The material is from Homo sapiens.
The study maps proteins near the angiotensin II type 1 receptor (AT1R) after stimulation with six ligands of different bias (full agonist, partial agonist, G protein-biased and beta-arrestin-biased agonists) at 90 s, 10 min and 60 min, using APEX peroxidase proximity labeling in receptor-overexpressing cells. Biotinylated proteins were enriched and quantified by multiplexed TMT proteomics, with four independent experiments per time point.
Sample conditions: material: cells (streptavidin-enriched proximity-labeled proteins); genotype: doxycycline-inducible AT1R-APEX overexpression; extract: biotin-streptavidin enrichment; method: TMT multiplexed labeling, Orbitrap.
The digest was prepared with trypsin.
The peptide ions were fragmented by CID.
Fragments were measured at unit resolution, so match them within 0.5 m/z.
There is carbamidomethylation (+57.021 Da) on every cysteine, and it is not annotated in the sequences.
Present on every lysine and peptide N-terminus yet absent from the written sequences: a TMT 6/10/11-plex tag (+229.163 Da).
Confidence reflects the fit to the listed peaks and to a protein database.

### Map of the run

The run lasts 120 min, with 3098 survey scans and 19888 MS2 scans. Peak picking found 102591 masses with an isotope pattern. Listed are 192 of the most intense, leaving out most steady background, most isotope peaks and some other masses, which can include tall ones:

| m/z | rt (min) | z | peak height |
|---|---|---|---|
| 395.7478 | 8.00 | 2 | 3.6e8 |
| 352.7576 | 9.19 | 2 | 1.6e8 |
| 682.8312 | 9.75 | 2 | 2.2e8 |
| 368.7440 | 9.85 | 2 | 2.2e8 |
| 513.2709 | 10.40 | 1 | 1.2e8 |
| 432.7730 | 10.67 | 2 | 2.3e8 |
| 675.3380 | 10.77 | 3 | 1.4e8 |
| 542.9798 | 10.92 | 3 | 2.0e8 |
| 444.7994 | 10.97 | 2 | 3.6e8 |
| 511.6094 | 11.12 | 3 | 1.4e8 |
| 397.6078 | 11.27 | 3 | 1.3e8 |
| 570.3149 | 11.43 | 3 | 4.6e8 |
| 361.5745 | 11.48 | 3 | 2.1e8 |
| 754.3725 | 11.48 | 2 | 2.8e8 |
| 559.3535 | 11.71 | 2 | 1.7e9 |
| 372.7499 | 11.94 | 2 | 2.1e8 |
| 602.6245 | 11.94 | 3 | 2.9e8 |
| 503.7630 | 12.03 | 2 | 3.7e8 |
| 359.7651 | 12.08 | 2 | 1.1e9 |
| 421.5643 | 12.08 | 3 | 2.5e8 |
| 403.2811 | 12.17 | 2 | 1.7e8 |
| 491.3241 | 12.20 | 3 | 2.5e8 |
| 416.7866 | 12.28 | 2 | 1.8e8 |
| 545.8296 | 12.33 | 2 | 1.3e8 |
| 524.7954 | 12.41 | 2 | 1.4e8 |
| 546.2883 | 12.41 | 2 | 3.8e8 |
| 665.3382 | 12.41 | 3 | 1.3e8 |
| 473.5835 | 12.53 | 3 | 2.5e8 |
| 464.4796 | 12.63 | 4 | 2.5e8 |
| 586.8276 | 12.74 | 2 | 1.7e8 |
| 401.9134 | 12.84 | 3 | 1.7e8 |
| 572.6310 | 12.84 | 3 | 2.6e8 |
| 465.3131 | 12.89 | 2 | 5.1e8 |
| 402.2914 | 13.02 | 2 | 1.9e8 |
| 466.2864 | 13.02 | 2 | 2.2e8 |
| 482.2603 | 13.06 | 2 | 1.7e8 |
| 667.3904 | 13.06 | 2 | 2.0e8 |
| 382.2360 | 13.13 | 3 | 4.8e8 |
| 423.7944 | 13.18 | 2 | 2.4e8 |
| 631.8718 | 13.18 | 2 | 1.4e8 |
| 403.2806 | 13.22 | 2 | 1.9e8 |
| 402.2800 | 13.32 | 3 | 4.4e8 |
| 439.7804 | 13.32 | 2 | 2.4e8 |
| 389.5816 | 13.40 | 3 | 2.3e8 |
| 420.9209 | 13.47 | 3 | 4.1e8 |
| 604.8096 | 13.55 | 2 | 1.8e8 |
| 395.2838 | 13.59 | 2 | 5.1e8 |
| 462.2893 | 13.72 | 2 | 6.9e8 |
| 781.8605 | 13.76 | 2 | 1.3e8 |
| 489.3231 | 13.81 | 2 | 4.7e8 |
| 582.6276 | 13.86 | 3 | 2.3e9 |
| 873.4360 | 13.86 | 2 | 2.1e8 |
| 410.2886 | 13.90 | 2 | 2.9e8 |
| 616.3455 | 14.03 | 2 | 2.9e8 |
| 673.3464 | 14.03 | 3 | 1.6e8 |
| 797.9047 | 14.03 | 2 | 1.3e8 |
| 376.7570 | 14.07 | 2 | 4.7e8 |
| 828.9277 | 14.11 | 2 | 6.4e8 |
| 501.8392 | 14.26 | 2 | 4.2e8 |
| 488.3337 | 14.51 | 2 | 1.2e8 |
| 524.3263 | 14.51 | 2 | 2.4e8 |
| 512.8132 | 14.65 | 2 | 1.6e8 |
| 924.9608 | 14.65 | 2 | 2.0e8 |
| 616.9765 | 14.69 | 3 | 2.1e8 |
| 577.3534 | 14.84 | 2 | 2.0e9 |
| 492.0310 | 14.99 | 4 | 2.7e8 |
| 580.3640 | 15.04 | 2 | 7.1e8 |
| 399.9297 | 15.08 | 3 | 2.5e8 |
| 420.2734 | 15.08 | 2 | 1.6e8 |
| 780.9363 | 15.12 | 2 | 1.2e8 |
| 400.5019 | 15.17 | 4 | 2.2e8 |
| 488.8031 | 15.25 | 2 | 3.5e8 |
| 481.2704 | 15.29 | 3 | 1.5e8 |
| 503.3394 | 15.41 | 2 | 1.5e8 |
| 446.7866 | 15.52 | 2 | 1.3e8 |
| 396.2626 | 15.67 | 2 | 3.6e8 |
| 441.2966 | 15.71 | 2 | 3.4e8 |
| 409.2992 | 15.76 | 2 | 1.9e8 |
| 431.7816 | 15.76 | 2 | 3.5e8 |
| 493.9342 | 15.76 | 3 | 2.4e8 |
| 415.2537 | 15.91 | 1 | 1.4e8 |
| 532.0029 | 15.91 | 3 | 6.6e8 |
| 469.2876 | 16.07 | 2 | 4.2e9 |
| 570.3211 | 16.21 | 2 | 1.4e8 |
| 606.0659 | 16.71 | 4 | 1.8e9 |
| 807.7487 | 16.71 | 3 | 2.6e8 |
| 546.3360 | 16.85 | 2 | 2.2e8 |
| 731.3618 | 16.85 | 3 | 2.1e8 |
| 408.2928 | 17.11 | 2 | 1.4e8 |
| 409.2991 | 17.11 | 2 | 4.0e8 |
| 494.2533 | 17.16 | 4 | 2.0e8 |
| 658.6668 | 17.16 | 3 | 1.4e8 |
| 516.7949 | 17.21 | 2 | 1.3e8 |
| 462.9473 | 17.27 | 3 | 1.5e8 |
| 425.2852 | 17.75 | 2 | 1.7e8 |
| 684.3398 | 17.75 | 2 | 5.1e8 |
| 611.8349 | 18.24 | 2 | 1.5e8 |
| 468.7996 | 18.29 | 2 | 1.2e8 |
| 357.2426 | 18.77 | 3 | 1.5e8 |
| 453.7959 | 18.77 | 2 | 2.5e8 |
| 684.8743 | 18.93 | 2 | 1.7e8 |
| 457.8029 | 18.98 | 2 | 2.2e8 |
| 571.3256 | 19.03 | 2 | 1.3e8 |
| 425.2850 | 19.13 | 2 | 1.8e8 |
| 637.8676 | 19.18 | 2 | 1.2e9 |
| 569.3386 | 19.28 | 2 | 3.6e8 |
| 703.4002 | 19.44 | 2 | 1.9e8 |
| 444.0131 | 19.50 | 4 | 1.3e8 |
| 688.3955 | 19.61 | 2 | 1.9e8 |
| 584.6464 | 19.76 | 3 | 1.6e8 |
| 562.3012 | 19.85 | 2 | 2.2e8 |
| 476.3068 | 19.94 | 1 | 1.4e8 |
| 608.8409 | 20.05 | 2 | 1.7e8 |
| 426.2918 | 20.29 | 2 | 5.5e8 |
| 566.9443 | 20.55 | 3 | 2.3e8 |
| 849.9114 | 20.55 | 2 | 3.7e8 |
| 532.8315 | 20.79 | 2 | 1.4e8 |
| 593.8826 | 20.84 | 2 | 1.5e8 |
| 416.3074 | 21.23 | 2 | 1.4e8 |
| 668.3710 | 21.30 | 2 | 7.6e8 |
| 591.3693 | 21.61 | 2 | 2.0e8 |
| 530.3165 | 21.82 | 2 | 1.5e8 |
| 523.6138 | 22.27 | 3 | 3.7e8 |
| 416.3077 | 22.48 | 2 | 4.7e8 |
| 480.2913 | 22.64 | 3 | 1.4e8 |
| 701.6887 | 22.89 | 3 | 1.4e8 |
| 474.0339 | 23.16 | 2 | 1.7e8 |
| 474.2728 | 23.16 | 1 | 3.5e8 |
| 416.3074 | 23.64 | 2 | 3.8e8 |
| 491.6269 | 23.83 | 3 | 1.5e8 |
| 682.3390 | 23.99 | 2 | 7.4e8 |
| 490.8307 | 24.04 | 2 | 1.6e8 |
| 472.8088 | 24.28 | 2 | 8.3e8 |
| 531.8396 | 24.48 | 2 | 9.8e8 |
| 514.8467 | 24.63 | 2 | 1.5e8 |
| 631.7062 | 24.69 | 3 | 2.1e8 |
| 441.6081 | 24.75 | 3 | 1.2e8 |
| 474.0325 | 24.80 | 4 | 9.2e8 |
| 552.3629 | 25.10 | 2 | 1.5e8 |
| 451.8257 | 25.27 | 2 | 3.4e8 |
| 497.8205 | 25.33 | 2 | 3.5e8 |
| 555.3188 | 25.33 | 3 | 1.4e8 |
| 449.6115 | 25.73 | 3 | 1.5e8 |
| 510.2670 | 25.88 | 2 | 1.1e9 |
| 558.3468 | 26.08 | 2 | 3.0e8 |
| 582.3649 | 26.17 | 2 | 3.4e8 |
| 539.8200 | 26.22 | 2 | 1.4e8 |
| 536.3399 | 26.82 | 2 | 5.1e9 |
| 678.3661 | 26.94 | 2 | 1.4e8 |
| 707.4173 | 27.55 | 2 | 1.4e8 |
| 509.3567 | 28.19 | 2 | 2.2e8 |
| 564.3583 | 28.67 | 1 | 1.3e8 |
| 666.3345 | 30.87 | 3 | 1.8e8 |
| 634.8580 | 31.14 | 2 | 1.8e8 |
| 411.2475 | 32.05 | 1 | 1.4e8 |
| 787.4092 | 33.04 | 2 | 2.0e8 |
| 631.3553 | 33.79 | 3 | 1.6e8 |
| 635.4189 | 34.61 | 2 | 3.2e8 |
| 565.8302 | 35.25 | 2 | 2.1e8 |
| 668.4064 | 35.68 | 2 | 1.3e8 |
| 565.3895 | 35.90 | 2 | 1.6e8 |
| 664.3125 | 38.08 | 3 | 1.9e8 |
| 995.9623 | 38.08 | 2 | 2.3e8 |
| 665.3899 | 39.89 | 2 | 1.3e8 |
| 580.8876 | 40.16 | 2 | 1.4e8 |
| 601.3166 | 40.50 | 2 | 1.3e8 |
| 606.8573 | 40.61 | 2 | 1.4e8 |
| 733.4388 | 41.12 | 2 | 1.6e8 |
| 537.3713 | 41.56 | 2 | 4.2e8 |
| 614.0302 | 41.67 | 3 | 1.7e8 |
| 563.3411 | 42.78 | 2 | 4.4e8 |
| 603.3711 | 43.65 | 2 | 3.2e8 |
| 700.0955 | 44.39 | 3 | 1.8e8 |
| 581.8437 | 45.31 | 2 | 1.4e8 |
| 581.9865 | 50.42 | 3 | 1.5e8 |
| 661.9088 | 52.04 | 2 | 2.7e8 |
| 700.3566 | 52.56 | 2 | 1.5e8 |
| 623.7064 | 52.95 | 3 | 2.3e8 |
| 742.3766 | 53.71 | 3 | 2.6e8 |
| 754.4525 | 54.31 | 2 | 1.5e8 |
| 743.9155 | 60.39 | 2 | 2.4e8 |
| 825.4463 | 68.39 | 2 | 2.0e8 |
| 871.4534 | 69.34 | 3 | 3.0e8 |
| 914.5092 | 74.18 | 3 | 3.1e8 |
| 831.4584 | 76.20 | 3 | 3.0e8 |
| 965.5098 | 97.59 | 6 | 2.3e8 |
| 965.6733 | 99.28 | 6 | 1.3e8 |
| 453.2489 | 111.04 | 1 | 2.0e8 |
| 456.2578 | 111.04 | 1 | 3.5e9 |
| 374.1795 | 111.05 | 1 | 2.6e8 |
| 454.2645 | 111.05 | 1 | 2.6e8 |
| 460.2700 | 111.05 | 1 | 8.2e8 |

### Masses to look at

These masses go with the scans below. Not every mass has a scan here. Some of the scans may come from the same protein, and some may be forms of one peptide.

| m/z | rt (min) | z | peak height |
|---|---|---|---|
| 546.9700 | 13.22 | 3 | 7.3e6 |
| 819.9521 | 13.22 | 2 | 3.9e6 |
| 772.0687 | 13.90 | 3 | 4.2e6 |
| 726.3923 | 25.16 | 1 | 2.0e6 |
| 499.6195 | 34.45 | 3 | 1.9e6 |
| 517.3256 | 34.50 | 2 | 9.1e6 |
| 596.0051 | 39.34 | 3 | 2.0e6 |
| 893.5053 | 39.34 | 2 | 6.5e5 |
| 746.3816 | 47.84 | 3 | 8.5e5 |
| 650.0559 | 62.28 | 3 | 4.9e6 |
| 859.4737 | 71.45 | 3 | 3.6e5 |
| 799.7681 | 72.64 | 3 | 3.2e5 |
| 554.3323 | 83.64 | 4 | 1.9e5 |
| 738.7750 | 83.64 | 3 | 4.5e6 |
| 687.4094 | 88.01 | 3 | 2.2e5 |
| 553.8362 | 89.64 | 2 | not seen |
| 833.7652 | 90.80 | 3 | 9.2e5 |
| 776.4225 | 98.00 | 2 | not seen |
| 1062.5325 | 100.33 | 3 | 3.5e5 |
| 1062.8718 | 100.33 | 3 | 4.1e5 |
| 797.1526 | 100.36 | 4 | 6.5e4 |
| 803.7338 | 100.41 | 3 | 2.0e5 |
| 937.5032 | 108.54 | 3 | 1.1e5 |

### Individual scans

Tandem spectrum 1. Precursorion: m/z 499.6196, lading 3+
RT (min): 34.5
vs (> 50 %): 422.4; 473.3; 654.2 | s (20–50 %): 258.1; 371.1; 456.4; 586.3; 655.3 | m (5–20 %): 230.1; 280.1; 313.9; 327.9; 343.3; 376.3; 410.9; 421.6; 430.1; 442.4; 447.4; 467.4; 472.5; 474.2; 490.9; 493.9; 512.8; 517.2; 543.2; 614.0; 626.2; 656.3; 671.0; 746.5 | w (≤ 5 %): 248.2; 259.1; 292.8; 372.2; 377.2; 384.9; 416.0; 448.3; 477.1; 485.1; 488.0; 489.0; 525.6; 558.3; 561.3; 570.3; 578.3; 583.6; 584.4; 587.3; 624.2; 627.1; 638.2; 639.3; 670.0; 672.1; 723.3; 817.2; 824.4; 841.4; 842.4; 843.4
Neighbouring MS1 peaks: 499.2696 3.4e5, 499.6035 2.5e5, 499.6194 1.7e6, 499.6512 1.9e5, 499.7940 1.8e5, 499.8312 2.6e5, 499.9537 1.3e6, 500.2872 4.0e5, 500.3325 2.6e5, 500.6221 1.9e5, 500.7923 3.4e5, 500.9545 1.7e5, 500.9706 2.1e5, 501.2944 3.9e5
Best match: TWHPCLPK
Posterior probability: 99%
Interpreted peaks: 473.3 [y2]; 586.3 [y3]; 746.5 [y4]; 843.4 [y5]; 422.4 [y5++]; 490.9 [y6++]; 517.2 [b2]; 654.2 [b3]; 456.4 [b5++]; 512.8 [b6++]; 447.4 [b5-H2O++]; 626.2 [a3]; 376.3 [y1 or b4++]; 493.9 [p-H2O+++]; 474.2 [y2 M+1]; 587.3 [y3 M+1]; 655.3 [b3 M+1]

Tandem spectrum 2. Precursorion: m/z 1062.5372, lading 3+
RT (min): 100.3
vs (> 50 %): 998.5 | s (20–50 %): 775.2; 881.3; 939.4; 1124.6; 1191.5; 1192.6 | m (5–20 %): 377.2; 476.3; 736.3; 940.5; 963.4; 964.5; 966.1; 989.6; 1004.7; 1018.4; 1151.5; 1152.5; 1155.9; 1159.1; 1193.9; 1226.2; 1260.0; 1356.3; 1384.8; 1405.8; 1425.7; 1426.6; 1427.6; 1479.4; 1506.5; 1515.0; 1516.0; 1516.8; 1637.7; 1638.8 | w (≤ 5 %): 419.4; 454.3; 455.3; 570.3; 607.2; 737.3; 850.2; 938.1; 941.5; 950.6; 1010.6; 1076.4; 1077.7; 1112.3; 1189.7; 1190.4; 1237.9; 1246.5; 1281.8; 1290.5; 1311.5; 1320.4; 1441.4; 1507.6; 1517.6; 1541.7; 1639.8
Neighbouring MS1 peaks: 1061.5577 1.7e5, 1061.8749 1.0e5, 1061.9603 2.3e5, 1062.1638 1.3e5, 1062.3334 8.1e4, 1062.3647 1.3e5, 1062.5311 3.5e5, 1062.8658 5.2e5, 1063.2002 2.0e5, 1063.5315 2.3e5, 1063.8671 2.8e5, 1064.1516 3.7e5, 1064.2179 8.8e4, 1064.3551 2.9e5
Best match: FVMEGGLLDKPDNCPDMLFELMR
Posterior probability: 99%
Interpreted peaks: 939.4 [y7]; 1151.5 [y9]; 1311.5 [y10]; 1425.7 [y11]; 1637.7 [y13]; 377.2 [b1]; 476.3 [b2]; 607.2 [b3]; 736.3 [b4]; 850.2 [b6]; 963.4 [b7]; 1076.4 [b8]; 1191.5 [b9]; 881.3 [b12++]; 938.1 [b13++]; 1018.4 [b14++]; 1124.6 [b16++]; 1189.7 [b17++]; 775.2 [b10++ or b5-H2O]; 737.3 [b4 M+1]; 940.5 [y7 M+1]; 964.5 [b7 M+1]; 1192.6 [b9 M+1]; 1426.6 [y11 M+1]

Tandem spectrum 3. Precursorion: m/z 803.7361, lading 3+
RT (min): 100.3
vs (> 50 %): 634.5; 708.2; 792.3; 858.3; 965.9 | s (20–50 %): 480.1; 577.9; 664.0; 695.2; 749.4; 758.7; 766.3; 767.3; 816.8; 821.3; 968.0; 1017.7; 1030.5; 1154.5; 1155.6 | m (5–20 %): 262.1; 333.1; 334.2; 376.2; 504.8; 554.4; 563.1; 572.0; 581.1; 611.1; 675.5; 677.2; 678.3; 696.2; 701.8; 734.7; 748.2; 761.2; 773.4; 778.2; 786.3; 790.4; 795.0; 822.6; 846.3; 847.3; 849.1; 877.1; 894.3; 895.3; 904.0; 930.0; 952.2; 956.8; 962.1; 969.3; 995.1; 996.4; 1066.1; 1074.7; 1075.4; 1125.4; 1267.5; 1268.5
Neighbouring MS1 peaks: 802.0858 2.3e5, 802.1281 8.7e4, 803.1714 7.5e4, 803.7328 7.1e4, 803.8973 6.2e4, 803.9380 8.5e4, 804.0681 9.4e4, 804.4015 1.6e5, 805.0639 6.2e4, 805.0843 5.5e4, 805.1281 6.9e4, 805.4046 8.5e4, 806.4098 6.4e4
Best match: YAEDIFGELFTQANTFASR
Posterior probability: 99%
Interpreted peaks: 262.1 [y2]; 333.1 [y3]; 480.1 [y4]; 581.1 [y5]; 695.2 [y6]; 766.3 [y7]; 894.3 [y8]; 795.0 [y14++]; 708.2 [b4]; 821.3 [b5]; 1154.5 [b8]; 577.9 [b8++]; 1267.5 [b9]; 634.5 [b9++]; 758.7 [b11++]; 822.6 [b12++]; 858.3 [b13++]; 965.9 [b15++]; 1074.7 [b17++]; 1125.4 [y10-NH3]; 749.4 [b11-H2O++]; 696.2 [y6 M+1]; 767.3 [y7 M+1]

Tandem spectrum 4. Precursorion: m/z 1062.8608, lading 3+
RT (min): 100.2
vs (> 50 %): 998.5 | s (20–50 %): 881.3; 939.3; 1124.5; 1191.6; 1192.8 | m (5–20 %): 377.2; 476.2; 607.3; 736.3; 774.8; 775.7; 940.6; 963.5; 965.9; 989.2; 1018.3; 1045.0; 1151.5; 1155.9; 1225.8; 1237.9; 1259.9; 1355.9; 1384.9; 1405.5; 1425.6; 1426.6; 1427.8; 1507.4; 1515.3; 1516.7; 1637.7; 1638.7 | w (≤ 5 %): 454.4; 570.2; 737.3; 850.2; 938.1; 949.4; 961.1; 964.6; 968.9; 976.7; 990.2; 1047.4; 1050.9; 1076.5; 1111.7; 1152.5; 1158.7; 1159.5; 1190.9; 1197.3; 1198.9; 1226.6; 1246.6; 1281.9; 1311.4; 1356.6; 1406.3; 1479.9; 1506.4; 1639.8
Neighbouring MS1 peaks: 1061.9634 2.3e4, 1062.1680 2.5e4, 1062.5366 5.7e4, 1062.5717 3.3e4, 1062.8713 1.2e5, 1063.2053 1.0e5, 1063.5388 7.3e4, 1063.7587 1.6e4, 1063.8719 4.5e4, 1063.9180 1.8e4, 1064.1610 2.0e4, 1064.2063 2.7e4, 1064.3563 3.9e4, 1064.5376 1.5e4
Relative to scan 2, the neutral mass is about 0.97 Da heavier. Recurring here: that scan's b7, b8, b9, b12++, b14++, b16++, y7 and y9.
Best match: FVMEGGLLDKPDN[+0.9840]CPDMLFELMR
Posterior probability: 80%
Interpreted peaks: 939.3 [y7]; 1151.5 [y9]; 1638.7 [y13]; 998.5 [y14++]; 377.2 [b1]; 476.2 [b2]; 607.3 [b3]; 736.3 [b4]; 963.5 [b7]; 1076.5 [b8]; 1191.6 [b9]; 774.8 [b10++]; 881.3 [b12++]; 1018.3 [b14++]; 1124.5 [b16++]; 1246.6 [b18++]; 737.3 [b4 M+1]; 964.6 [b7 M+1]; 1152.5 [y9 M+1]; 1192.8 [b9 M+1]; 1639.8 [y13 M+1]

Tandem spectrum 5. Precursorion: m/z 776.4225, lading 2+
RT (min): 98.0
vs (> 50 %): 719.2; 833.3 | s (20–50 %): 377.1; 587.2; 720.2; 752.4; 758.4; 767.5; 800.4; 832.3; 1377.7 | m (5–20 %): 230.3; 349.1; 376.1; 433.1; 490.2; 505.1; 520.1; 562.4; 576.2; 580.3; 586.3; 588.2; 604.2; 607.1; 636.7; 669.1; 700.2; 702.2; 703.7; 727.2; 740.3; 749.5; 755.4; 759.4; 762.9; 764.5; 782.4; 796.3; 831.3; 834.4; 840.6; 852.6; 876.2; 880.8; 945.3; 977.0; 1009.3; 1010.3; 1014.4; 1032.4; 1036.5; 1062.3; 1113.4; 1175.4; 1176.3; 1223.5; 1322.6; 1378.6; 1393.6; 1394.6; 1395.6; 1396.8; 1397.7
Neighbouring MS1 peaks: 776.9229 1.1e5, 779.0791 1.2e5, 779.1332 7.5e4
Best match: FLNDLLSVMDR
Posterior probability: 99%
Interpreted peaks: 520.1 [y4]; 607.1 [y5]; 720.2 [y6]; 833.3 [y7]; 1062.3 [y9]; 1175.4 [y10]; 377.1 [b1]; 490.2 [b2]; 604.2 [b3]; 719.2 [b4]; 832.3 [b5]; 945.3 [b6]; 1032.4 [b7]; 1377.7 [b10]; 586.3 [b3-H2O]; 587.2 [b3-NH3]; 1014.4 [b7-H2O]; 1113.4 [b8-H2O]; 349.1 [a1]; 576.2 [a3]; 702.2 [b4-NH3 or y6-H2O]; 767.5 [p-H2O++]; 834.4 [y7 M+1]; 1176.3 [y10 M+1]; 1378.6 [b10 M+1]

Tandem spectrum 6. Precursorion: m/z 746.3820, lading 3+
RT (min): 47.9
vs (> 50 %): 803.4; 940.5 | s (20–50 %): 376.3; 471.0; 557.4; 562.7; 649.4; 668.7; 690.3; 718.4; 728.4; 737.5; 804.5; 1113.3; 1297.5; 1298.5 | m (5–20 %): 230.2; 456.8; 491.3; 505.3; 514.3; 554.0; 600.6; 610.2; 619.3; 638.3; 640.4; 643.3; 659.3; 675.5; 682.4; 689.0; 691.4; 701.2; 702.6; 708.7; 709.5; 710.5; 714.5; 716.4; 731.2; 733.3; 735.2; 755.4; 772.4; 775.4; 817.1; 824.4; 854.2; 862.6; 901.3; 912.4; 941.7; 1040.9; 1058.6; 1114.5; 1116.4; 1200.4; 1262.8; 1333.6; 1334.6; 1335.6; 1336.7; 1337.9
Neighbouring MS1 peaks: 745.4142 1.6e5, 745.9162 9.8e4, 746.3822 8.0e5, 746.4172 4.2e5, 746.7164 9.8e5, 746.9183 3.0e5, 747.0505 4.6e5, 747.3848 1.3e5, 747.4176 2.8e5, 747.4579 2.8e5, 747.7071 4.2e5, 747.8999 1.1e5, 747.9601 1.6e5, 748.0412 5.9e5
Best match: ELFALHPSPDEEEPIER
Posterior probability: 99%
Interpreted peaks: 514.3 [y4]; 643.3 [y5]; 772.4 [y6]; 901.3 [y7]; 1113.3 [y9]; 557.4 [y9++]; 1200.4 [y10]; 600.6 [y10++]; 1297.5 [y11]; 649.4 [y11++]; 619.3 [b3]; 690.3 [b4]; 803.4 [b5]; 940.5 [b6]; 471.0 [b6++]; 562.7 [b8++]; 668.7 [b10++]; 733.3 [b11++]; 862.6 [b13++]; 640.4 [y11-H2O++]; 708.7 [y12-H2O++]; 775.4 [a5]; 912.4 [a6]; 691.4 [b4 M+1]; 804.5 [b5 M+1]; 1114.5 [y9 M+1]; 1298.5 [y11 M+1]

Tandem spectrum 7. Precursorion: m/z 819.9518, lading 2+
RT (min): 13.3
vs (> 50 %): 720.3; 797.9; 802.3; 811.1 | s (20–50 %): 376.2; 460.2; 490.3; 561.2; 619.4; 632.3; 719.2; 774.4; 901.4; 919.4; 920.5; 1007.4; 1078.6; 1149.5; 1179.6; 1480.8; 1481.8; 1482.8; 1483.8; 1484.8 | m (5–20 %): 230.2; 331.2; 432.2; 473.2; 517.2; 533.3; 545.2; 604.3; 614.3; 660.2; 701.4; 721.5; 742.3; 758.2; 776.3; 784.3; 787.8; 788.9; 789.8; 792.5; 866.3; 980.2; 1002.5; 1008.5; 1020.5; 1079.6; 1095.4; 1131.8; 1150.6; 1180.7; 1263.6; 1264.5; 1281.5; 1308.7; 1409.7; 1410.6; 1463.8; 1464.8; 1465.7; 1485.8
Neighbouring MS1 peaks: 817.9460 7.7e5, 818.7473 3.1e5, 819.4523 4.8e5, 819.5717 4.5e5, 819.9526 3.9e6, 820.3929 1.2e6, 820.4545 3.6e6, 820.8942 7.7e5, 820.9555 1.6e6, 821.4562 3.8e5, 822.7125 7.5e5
Best match: TETASTVTENK
Posterior probability: 99%
Interpreted peaks: 376.2 [y1]; 490.3 [y2]; 619.4 [y3]; 720.3 [y4]; 920.5 [y6]; 1007.4 [y7]; 1078.6 [y8]; 1179.6 [y9]; 1308.7 [y10]; 331.2 [b1]; 460.2 [b2]; 561.2 [b3]; 632.3 [b4]; 719.2 [b5]; 919.4 [b7]; 1020.5 [b8]; 1149.5 [b9]; 1263.6 [b10]; 473.2 [y2-NH3]; 614.3 [b4-H2O]; 701.4 [b5-H2O]; 901.4 [b7-H2O]; 1002.5 [b8-H2O]; 432.2 [a2]; 533.3 [a3]; 604.3 [a4]; 802.3 [b6-H2O or y5-NH3]; 811.1 [p-H2O++]; 721.5 [y4 M+1]; 1008.5 [y7 M+1]; 1079.6 [y8 M+1]; 1150.6 [b9 M+1]; 1180.7 [y9 M+1]; 1264.5 [b10 M+1]

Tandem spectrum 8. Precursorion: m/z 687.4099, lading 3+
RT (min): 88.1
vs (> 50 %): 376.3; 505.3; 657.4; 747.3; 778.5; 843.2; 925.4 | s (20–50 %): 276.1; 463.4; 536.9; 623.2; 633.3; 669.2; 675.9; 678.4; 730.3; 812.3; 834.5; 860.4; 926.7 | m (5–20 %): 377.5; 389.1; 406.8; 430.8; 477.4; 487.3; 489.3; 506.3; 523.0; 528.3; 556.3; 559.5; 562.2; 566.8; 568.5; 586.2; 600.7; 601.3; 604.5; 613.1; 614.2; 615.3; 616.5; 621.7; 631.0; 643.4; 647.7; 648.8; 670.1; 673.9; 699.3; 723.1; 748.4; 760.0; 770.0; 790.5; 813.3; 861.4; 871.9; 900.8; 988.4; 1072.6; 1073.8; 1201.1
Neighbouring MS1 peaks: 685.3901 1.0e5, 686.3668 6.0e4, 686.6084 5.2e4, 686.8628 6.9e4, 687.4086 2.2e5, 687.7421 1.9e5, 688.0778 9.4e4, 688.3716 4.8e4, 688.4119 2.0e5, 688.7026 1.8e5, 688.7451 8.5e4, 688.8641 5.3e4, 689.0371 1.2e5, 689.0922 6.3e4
Best match: ELNILIFQLNQEK
Posterior probability: 99%
Interpreted peaks: 376.3 [y1]; 505.3 [y2]; 633.3 [y3]; 747.3 [y4]; 860.4 [y5]; 430.8 [y5++]; 988.4 [y6]; 568.5 [y7++]; 586.2 [b3]; 699.3 [b4]; 812.3 [b5]; 406.8 [b5++]; 925.4 [b6]; 463.4 [b6++]; 1072.6 [b7]; 536.9 [b7++]; 600.7 [b8++]; 657.4 [b9++]; 778.5 [b11++]; 843.2 [b12++]; 487.3 [y2-H2O]; 730.3 [y4-NH3]; 377.5 [y1 M+1]; 506.3 [y2 M+1]; 748.4 [y4 M+1]; 813.3 [b5 M+1]; 861.4 [y5 M+1]

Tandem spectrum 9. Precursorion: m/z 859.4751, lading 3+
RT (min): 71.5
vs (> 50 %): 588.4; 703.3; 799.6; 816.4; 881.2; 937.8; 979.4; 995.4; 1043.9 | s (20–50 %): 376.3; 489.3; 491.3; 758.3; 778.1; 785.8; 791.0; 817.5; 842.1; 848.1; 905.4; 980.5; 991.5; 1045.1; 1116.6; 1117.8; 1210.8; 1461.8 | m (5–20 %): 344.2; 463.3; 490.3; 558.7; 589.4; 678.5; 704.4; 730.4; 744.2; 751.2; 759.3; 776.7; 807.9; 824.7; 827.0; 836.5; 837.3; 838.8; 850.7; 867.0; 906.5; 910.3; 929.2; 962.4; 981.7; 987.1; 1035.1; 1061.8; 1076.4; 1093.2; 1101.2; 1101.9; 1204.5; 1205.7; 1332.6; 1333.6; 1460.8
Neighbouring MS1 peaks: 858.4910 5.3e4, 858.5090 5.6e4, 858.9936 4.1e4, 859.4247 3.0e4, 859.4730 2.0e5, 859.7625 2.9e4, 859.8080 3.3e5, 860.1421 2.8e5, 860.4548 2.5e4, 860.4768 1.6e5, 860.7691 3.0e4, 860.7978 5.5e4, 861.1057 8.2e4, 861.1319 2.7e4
Best match: NFPGIFGNQQQHYLDVIK
Posterior probability: 99%
Interpreted peaks: 376.3 [y1]; 489.3 [y2]; 588.4 [y3]; 703.3 [y4]; 816.4 [y5]; 979.4 [y6]; 1116.6 [y7]; 751.2 [y10++]; 807.9 [y11++]; 836.5 [y12++]; 910.3 [y13++]; 1043.9 [y16++]; 344.2 [b1]; 491.3 [b2]; 758.3 [b5]; 905.4 [b6]; 962.4 [b7]; 1076.4 [b8]; 1204.5 [b9]; 1332.6 [b10]; 1460.8 [b11]; 799.6 [b12++]; 881.2 [b13++]; 937.8 [b14++]; 1101.2 [b17++]; 463.3 [a2]; 995.4 [y15++ or b15++]; 490.3 [y2 M+1]; 589.4 [y3 M+1]; 704.4 [y4 M+1]; 759.3 [b5 M+1]; 817.5 [y5 M+1]; 906.5 [b6 M+1]

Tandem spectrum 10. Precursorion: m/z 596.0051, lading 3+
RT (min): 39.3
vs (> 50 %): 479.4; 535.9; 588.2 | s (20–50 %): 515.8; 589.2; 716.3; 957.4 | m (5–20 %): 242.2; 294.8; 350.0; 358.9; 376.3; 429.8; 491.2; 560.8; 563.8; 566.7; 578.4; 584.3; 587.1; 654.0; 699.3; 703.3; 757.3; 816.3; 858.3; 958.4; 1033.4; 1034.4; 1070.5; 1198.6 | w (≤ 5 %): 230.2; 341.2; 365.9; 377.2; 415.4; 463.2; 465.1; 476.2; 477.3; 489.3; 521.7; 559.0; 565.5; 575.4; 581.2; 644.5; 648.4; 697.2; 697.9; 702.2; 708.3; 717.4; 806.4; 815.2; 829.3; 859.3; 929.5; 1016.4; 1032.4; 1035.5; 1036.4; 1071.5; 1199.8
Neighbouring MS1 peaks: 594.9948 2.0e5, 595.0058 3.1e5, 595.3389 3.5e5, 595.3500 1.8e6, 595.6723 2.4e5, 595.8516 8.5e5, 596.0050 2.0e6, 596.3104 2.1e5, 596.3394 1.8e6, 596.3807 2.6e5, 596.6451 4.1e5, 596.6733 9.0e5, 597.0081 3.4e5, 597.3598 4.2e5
Best match: EEELQVIQPDK
Posterior probability: 99%
Interpreted peaks: 376.3 [y1]; 491.2 [y2]; 588.2 [y3]; 294.8 [y3++]; 716.3 [y4]; 858.3 [b5]; 429.8 [b5++]; 957.4 [b6]; 479.4 [b6++]; 1070.5 [b7]; 535.9 [b7++]; 1198.6 [b8]; 648.4 [b9++]; 699.3 [y4-NH3]; 377.2 [y1 M+1]; 717.4 [y4 M+1]; 859.3 [b5 M+1]; 958.4 [b6 M+1]; 1071.5 [b7 M+1]; 1199.8 [b8 M+1]

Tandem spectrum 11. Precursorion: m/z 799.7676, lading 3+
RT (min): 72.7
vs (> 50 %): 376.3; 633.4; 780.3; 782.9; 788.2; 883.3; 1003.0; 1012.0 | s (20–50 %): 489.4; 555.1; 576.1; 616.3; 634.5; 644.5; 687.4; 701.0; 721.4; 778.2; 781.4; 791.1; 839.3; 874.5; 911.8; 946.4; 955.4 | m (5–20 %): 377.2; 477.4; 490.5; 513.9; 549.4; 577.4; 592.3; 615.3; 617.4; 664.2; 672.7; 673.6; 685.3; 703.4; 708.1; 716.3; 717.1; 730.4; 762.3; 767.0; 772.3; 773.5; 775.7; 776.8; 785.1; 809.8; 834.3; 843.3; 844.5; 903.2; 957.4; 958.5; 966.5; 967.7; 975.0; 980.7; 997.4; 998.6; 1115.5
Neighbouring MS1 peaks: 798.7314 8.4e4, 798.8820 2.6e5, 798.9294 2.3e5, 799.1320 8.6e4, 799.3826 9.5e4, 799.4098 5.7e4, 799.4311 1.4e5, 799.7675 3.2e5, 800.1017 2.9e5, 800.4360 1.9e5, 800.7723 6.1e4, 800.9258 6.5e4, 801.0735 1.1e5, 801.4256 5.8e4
Best match: TATINLNSANDSWFGSLK
Posterior probability: 99%
Interpreted peaks: 376.3 [y1]; 489.4 [y2]; 576.1 [y3]; 633.4 [y4]; 780.3 [y5]; 966.5 [y6]; 778.2 [y12++]; 834.3 [y13++]; 998.6 [y16++]; 616.3 [b4]; 730.4 [b5]; 843.3 [b6]; 957.4 [b7]; 1115.5 [b9]; 672.7 [b11++]; 716.3 [b12++]; 883.3 [b14++]; 911.8 [b15++]; 549.4 [b9-H2O++]; 615.3 [b10++ or y4-H2O]; 377.2 [y1 M+1]; 490.5 [y2 M+1]; 617.4 [b4 M+1]; 634.5 [y4 M+1]; 781.4 [y5 M+1]

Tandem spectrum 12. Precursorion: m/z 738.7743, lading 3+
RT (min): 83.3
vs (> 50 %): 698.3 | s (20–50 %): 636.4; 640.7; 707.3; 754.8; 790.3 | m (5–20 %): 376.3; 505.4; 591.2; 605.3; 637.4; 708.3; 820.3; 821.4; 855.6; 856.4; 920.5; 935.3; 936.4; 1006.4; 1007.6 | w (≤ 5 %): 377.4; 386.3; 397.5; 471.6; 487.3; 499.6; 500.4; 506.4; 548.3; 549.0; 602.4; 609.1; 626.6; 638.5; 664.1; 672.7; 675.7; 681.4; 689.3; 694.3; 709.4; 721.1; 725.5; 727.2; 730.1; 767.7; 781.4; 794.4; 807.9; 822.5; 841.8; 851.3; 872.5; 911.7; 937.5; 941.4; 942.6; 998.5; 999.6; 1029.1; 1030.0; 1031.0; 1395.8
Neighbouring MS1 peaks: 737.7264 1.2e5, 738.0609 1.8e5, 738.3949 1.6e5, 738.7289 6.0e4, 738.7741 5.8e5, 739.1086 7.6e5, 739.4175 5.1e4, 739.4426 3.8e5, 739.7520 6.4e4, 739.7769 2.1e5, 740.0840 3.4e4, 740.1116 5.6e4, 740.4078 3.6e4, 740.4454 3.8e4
Best match: RPVVLFGPIADIAMEK
Posterior probability: 99%
Interpreted peaks: 376.3 [y1]; 505.4 [y2]; 636.4 [y3]; 707.3 [y4]; 820.3 [y5]; 935.3 [y6]; 1006.4 [y7]; 609.1 [y9++]; 681.4 [b4]; 794.4 [b5]; 941.4 [b6]; 998.5 [b7]; 548.3 [b8++]; 605.3 [b9++]; 640.7 [b10++]; 698.3 [b11++]; 754.8 [b12++]; 790.3 [b13++]; 855.6 [b14++]; 920.5 [b15++]; 377.4 [y1 M+1]; 506.4 [y2 M+1]; 708.3 [y4 M+1]; 821.4 [y5 M+1]; 936.4 [y6 M+1]

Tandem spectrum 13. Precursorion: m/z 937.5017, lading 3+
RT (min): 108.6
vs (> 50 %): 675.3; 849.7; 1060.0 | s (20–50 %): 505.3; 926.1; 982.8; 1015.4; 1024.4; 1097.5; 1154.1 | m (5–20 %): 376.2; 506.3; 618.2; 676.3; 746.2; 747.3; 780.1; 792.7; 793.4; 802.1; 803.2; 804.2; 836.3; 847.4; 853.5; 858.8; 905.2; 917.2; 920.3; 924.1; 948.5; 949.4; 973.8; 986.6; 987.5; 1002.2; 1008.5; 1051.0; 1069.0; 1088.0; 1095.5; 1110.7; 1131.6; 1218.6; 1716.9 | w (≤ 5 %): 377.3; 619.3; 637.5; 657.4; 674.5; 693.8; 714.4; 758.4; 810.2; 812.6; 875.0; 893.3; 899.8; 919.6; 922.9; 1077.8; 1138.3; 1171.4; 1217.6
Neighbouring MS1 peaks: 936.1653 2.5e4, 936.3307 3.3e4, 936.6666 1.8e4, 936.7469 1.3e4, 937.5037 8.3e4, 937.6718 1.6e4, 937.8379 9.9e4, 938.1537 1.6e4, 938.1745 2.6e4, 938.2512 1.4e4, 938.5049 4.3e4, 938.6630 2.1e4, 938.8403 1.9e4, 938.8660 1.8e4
Best match: VYFFTQEELDTLFTTAGLEK
Posterior probability: 90%
Interpreted peaks: 376.2 [y1]; 505.3 [y2]; 618.2 [y3]; 675.3 [y4]; 746.2 [y5]; 847.4 [y6]; 948.5 [y7]; 1095.5 [y8]; 1015.4 [b6]; 802.1 [b11++]; 858.8 [b12++]; 982.8 [b14++]; 1097.5 [b17++]; 657.4 [y4-H2O]; 792.7 [b11-H2O++]; 849.7 [b12-H2O++]; 922.9 [b13-H2O++]; 1024.4 [b15-H2O++]; 1088.0 [b17-H2O++]; 1060.0 [b16-H2O++ or b16-NH3++]; 377.3 [y1 M+1]; 506.3 [y2 M+1]; 619.3 [y3 M+1]; 676.3 [y4 M+1]; 747.3 [y5 M+1]; 949.4 [y7 M+1]

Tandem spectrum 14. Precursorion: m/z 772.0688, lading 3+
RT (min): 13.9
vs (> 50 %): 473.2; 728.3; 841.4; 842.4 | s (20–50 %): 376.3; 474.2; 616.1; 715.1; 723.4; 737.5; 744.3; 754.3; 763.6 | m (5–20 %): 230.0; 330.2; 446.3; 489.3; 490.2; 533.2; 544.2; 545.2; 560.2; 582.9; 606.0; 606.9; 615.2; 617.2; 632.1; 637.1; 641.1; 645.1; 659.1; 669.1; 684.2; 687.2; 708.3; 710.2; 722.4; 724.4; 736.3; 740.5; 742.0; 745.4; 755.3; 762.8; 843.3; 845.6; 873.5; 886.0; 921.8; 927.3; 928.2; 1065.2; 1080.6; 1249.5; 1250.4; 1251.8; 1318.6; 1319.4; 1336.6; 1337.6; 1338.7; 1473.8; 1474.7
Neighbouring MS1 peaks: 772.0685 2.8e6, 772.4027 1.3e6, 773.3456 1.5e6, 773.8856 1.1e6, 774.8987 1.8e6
Best match: SEQGTLTSSESHPEAAPK
Posterior probability: 99%
Interpreted peaks: 376.3 [y1]; 473.2 [y2]; 544.2 [y3]; 615.2 [y4]; 744.3 [y5]; 841.4 [y6]; 533.2 [y8++]; 641.1 [y10++]; 446.3 [b2]; 1249.5 [b10]; 1336.6 [b11]; 669.1 [b11++]; 1473.8 [b12]; 737.5 [b12++]; 886.0 [b15++]; 921.8 [b16++]; 632.1 [y10-H2O++]; 715.1 [b5-NH3]; 616.1 [b10-H2O++]; 1318.6 [b11-H2O]; 728.3 [b12-H2O++]; 545.2 [y3 M+1]; 745.4 [y5 M+1]

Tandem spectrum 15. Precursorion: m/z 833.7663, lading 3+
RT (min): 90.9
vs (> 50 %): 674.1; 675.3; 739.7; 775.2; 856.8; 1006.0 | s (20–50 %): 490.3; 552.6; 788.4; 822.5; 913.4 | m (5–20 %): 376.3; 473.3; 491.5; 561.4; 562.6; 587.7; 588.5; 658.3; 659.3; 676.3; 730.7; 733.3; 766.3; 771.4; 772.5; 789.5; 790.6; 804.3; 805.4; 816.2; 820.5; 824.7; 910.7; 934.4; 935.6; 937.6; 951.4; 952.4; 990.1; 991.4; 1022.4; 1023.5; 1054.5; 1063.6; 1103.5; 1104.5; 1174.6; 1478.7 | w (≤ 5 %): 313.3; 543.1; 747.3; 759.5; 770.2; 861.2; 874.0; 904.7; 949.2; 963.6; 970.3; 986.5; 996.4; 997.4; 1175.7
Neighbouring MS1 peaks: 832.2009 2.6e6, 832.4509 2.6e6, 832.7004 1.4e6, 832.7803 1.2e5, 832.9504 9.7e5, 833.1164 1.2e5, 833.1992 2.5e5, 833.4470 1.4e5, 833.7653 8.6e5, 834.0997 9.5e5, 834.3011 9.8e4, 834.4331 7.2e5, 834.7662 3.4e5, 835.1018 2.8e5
Best match: MIQMAGEIADGMAYLNANK
Posterior probability: 99%
Interpreted peaks: 376.3 [y1]; 490.3 [y2]; 561.4 [y3]; 788.4 [y5]; 951.4 [y6]; 1022.4 [y7]; 733.3 [b4]; 804.3 [b5]; 861.2 [b6]; 1103.5 [b8]; 1174.6 [b9]; 587.7 [b9++]; 674.1 [b11++]; 739.7 [b12++]; 775.2 [b13++]; 856.8 [b14++]; 913.4 [b15++]; 1006.0 [b17++]; 473.3 [y2-NH3]; 658.3 [y4-NH3]; 771.4 [y5-NH3]; 934.4 [y6-NH3]; 996.4 [b17-H2O++]; 766.3 [b13-H2O++ or b13-NH3++]; 491.5 [y2 M+1]; 659.3 [y4-NH3 M+1]; 772.5 [y5-NH3 M+1]; 789.5 [y5 M+1]; 935.6 [y6-NH3 M+1]; 1175.7 [b9 M+1]

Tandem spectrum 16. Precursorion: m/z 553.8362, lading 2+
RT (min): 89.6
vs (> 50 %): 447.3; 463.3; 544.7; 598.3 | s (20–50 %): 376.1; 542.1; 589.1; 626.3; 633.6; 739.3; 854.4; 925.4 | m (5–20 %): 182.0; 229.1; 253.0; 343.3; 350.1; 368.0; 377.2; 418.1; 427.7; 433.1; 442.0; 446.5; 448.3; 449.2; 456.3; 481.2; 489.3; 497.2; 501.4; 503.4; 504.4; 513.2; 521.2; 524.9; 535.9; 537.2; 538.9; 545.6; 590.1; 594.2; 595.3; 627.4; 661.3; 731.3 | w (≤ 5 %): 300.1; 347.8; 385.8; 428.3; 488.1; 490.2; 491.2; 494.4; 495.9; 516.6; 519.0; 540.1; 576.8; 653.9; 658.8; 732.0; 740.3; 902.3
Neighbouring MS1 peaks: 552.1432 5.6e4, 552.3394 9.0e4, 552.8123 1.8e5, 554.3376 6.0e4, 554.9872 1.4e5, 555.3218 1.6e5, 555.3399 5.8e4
Best match: ILGLLDAY
Posterior probability: 99%
Interpreted peaks: 182.0 [y1]; 253.0 [y2]; 368.0 [y3]; 481.2 [y4]; 594.2 [y5]; 456.3 [b2]; 513.2 [b3]; 626.3 [b4]; 739.3 [b5]; 854.4 [b6]; 925.4 [b7]; 350.1 [y3-H2O]; 428.3 [a2]; 544.7 [p-H2O++]; 595.3 [y5 M+1]; 627.4 [b4 M+1]; 740.3 [b5 M+1]

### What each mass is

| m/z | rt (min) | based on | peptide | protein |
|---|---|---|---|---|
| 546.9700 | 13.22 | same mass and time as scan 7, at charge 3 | TETASTVTENK | SIRPA |
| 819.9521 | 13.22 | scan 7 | TETASTVTENK | SIRPA |
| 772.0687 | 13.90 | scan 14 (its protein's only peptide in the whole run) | SEQGTLTSSESHPEAAPK | DLGAP4 (rests on one peptide) |
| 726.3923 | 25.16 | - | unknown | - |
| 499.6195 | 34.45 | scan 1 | TWHPCLPK | PLSCR1 |
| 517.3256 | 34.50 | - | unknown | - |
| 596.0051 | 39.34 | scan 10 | EEELQVIQPDK | SIRPA (or a close relative) |
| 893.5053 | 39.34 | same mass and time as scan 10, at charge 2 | EEELQVIQPDK | SIRPA (or a close relative) |
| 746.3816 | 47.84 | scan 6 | ELFALHPSPDEEEPIER | DOCK7 |
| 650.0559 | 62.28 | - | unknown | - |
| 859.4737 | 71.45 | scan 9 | NFPGIFGNQQQHYLDVIK | IPO5 |
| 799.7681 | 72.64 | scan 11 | TATINLNSANDSWFGSLK | TJP2 |
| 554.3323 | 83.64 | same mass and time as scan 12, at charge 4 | RPVVLFGPIADIAMEK | TJP2 |
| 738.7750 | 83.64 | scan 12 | RPVVLFGPIADIAMEK | TJP2 |
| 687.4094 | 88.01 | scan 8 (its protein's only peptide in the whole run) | ELNILIFQLNQEK | MAP3K21 (rests on one peptide) |
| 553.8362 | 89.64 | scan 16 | ILGLLDAY | EEF1G |
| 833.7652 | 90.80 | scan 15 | MIQMAGEIADGMAYLNANK | IGF1R |
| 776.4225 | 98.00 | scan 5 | FLNDLLSVMDR | DOCK7 |
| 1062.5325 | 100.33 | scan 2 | FVMEGGLLDKPDNCPDMLFELMR | IGF1R |
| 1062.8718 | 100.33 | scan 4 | FVMEGGLLDKPDN[+0.9840]CPDMLFELMR (uncertain) | IGF1R, if the peptide is right |
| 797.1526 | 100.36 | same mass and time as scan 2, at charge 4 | FVMEGGLLDKPDNCPDMLFELMR | IGF1R |
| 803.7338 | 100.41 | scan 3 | YAEDIFGELFTQANTFASR | WASF2 |
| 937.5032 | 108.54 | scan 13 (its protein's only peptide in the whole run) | VYFFTQEELDTLFTTAGLEK | METTL2A (or a close relative) (rests on one peptide) |

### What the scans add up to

- Scans 2 and 15: 2 peptides of Insulin-like growth factor 1 receptor (IGF1R, P08069). These scans cover residues 1112-1130 and 1224-1246 of its 1367 residues. Scan 4 may belong here too.
- Scans 5 and 6: 2 peptides of Dedicator of cytokinesis protein 7 (DOCK7, Q96N67). These scans cover residues 234-250 and 1077-1087 of its 2140 residues.
- Scans 7 and 10: 2 peptides of Tyrosine-protein phosphatase non-receptor type substrate 1 (SIRPA, P78324). These scans cover residues 31-41 and 296-306 of its 504 residues. 1 of the peptides could also come from a close relative.
- Scans 11 and 12: 2 peptides of Tight junction protein 2 (TJP2, Q9UDY2). These scans cover residues 731-746 and 855-872 of its 1190 residues.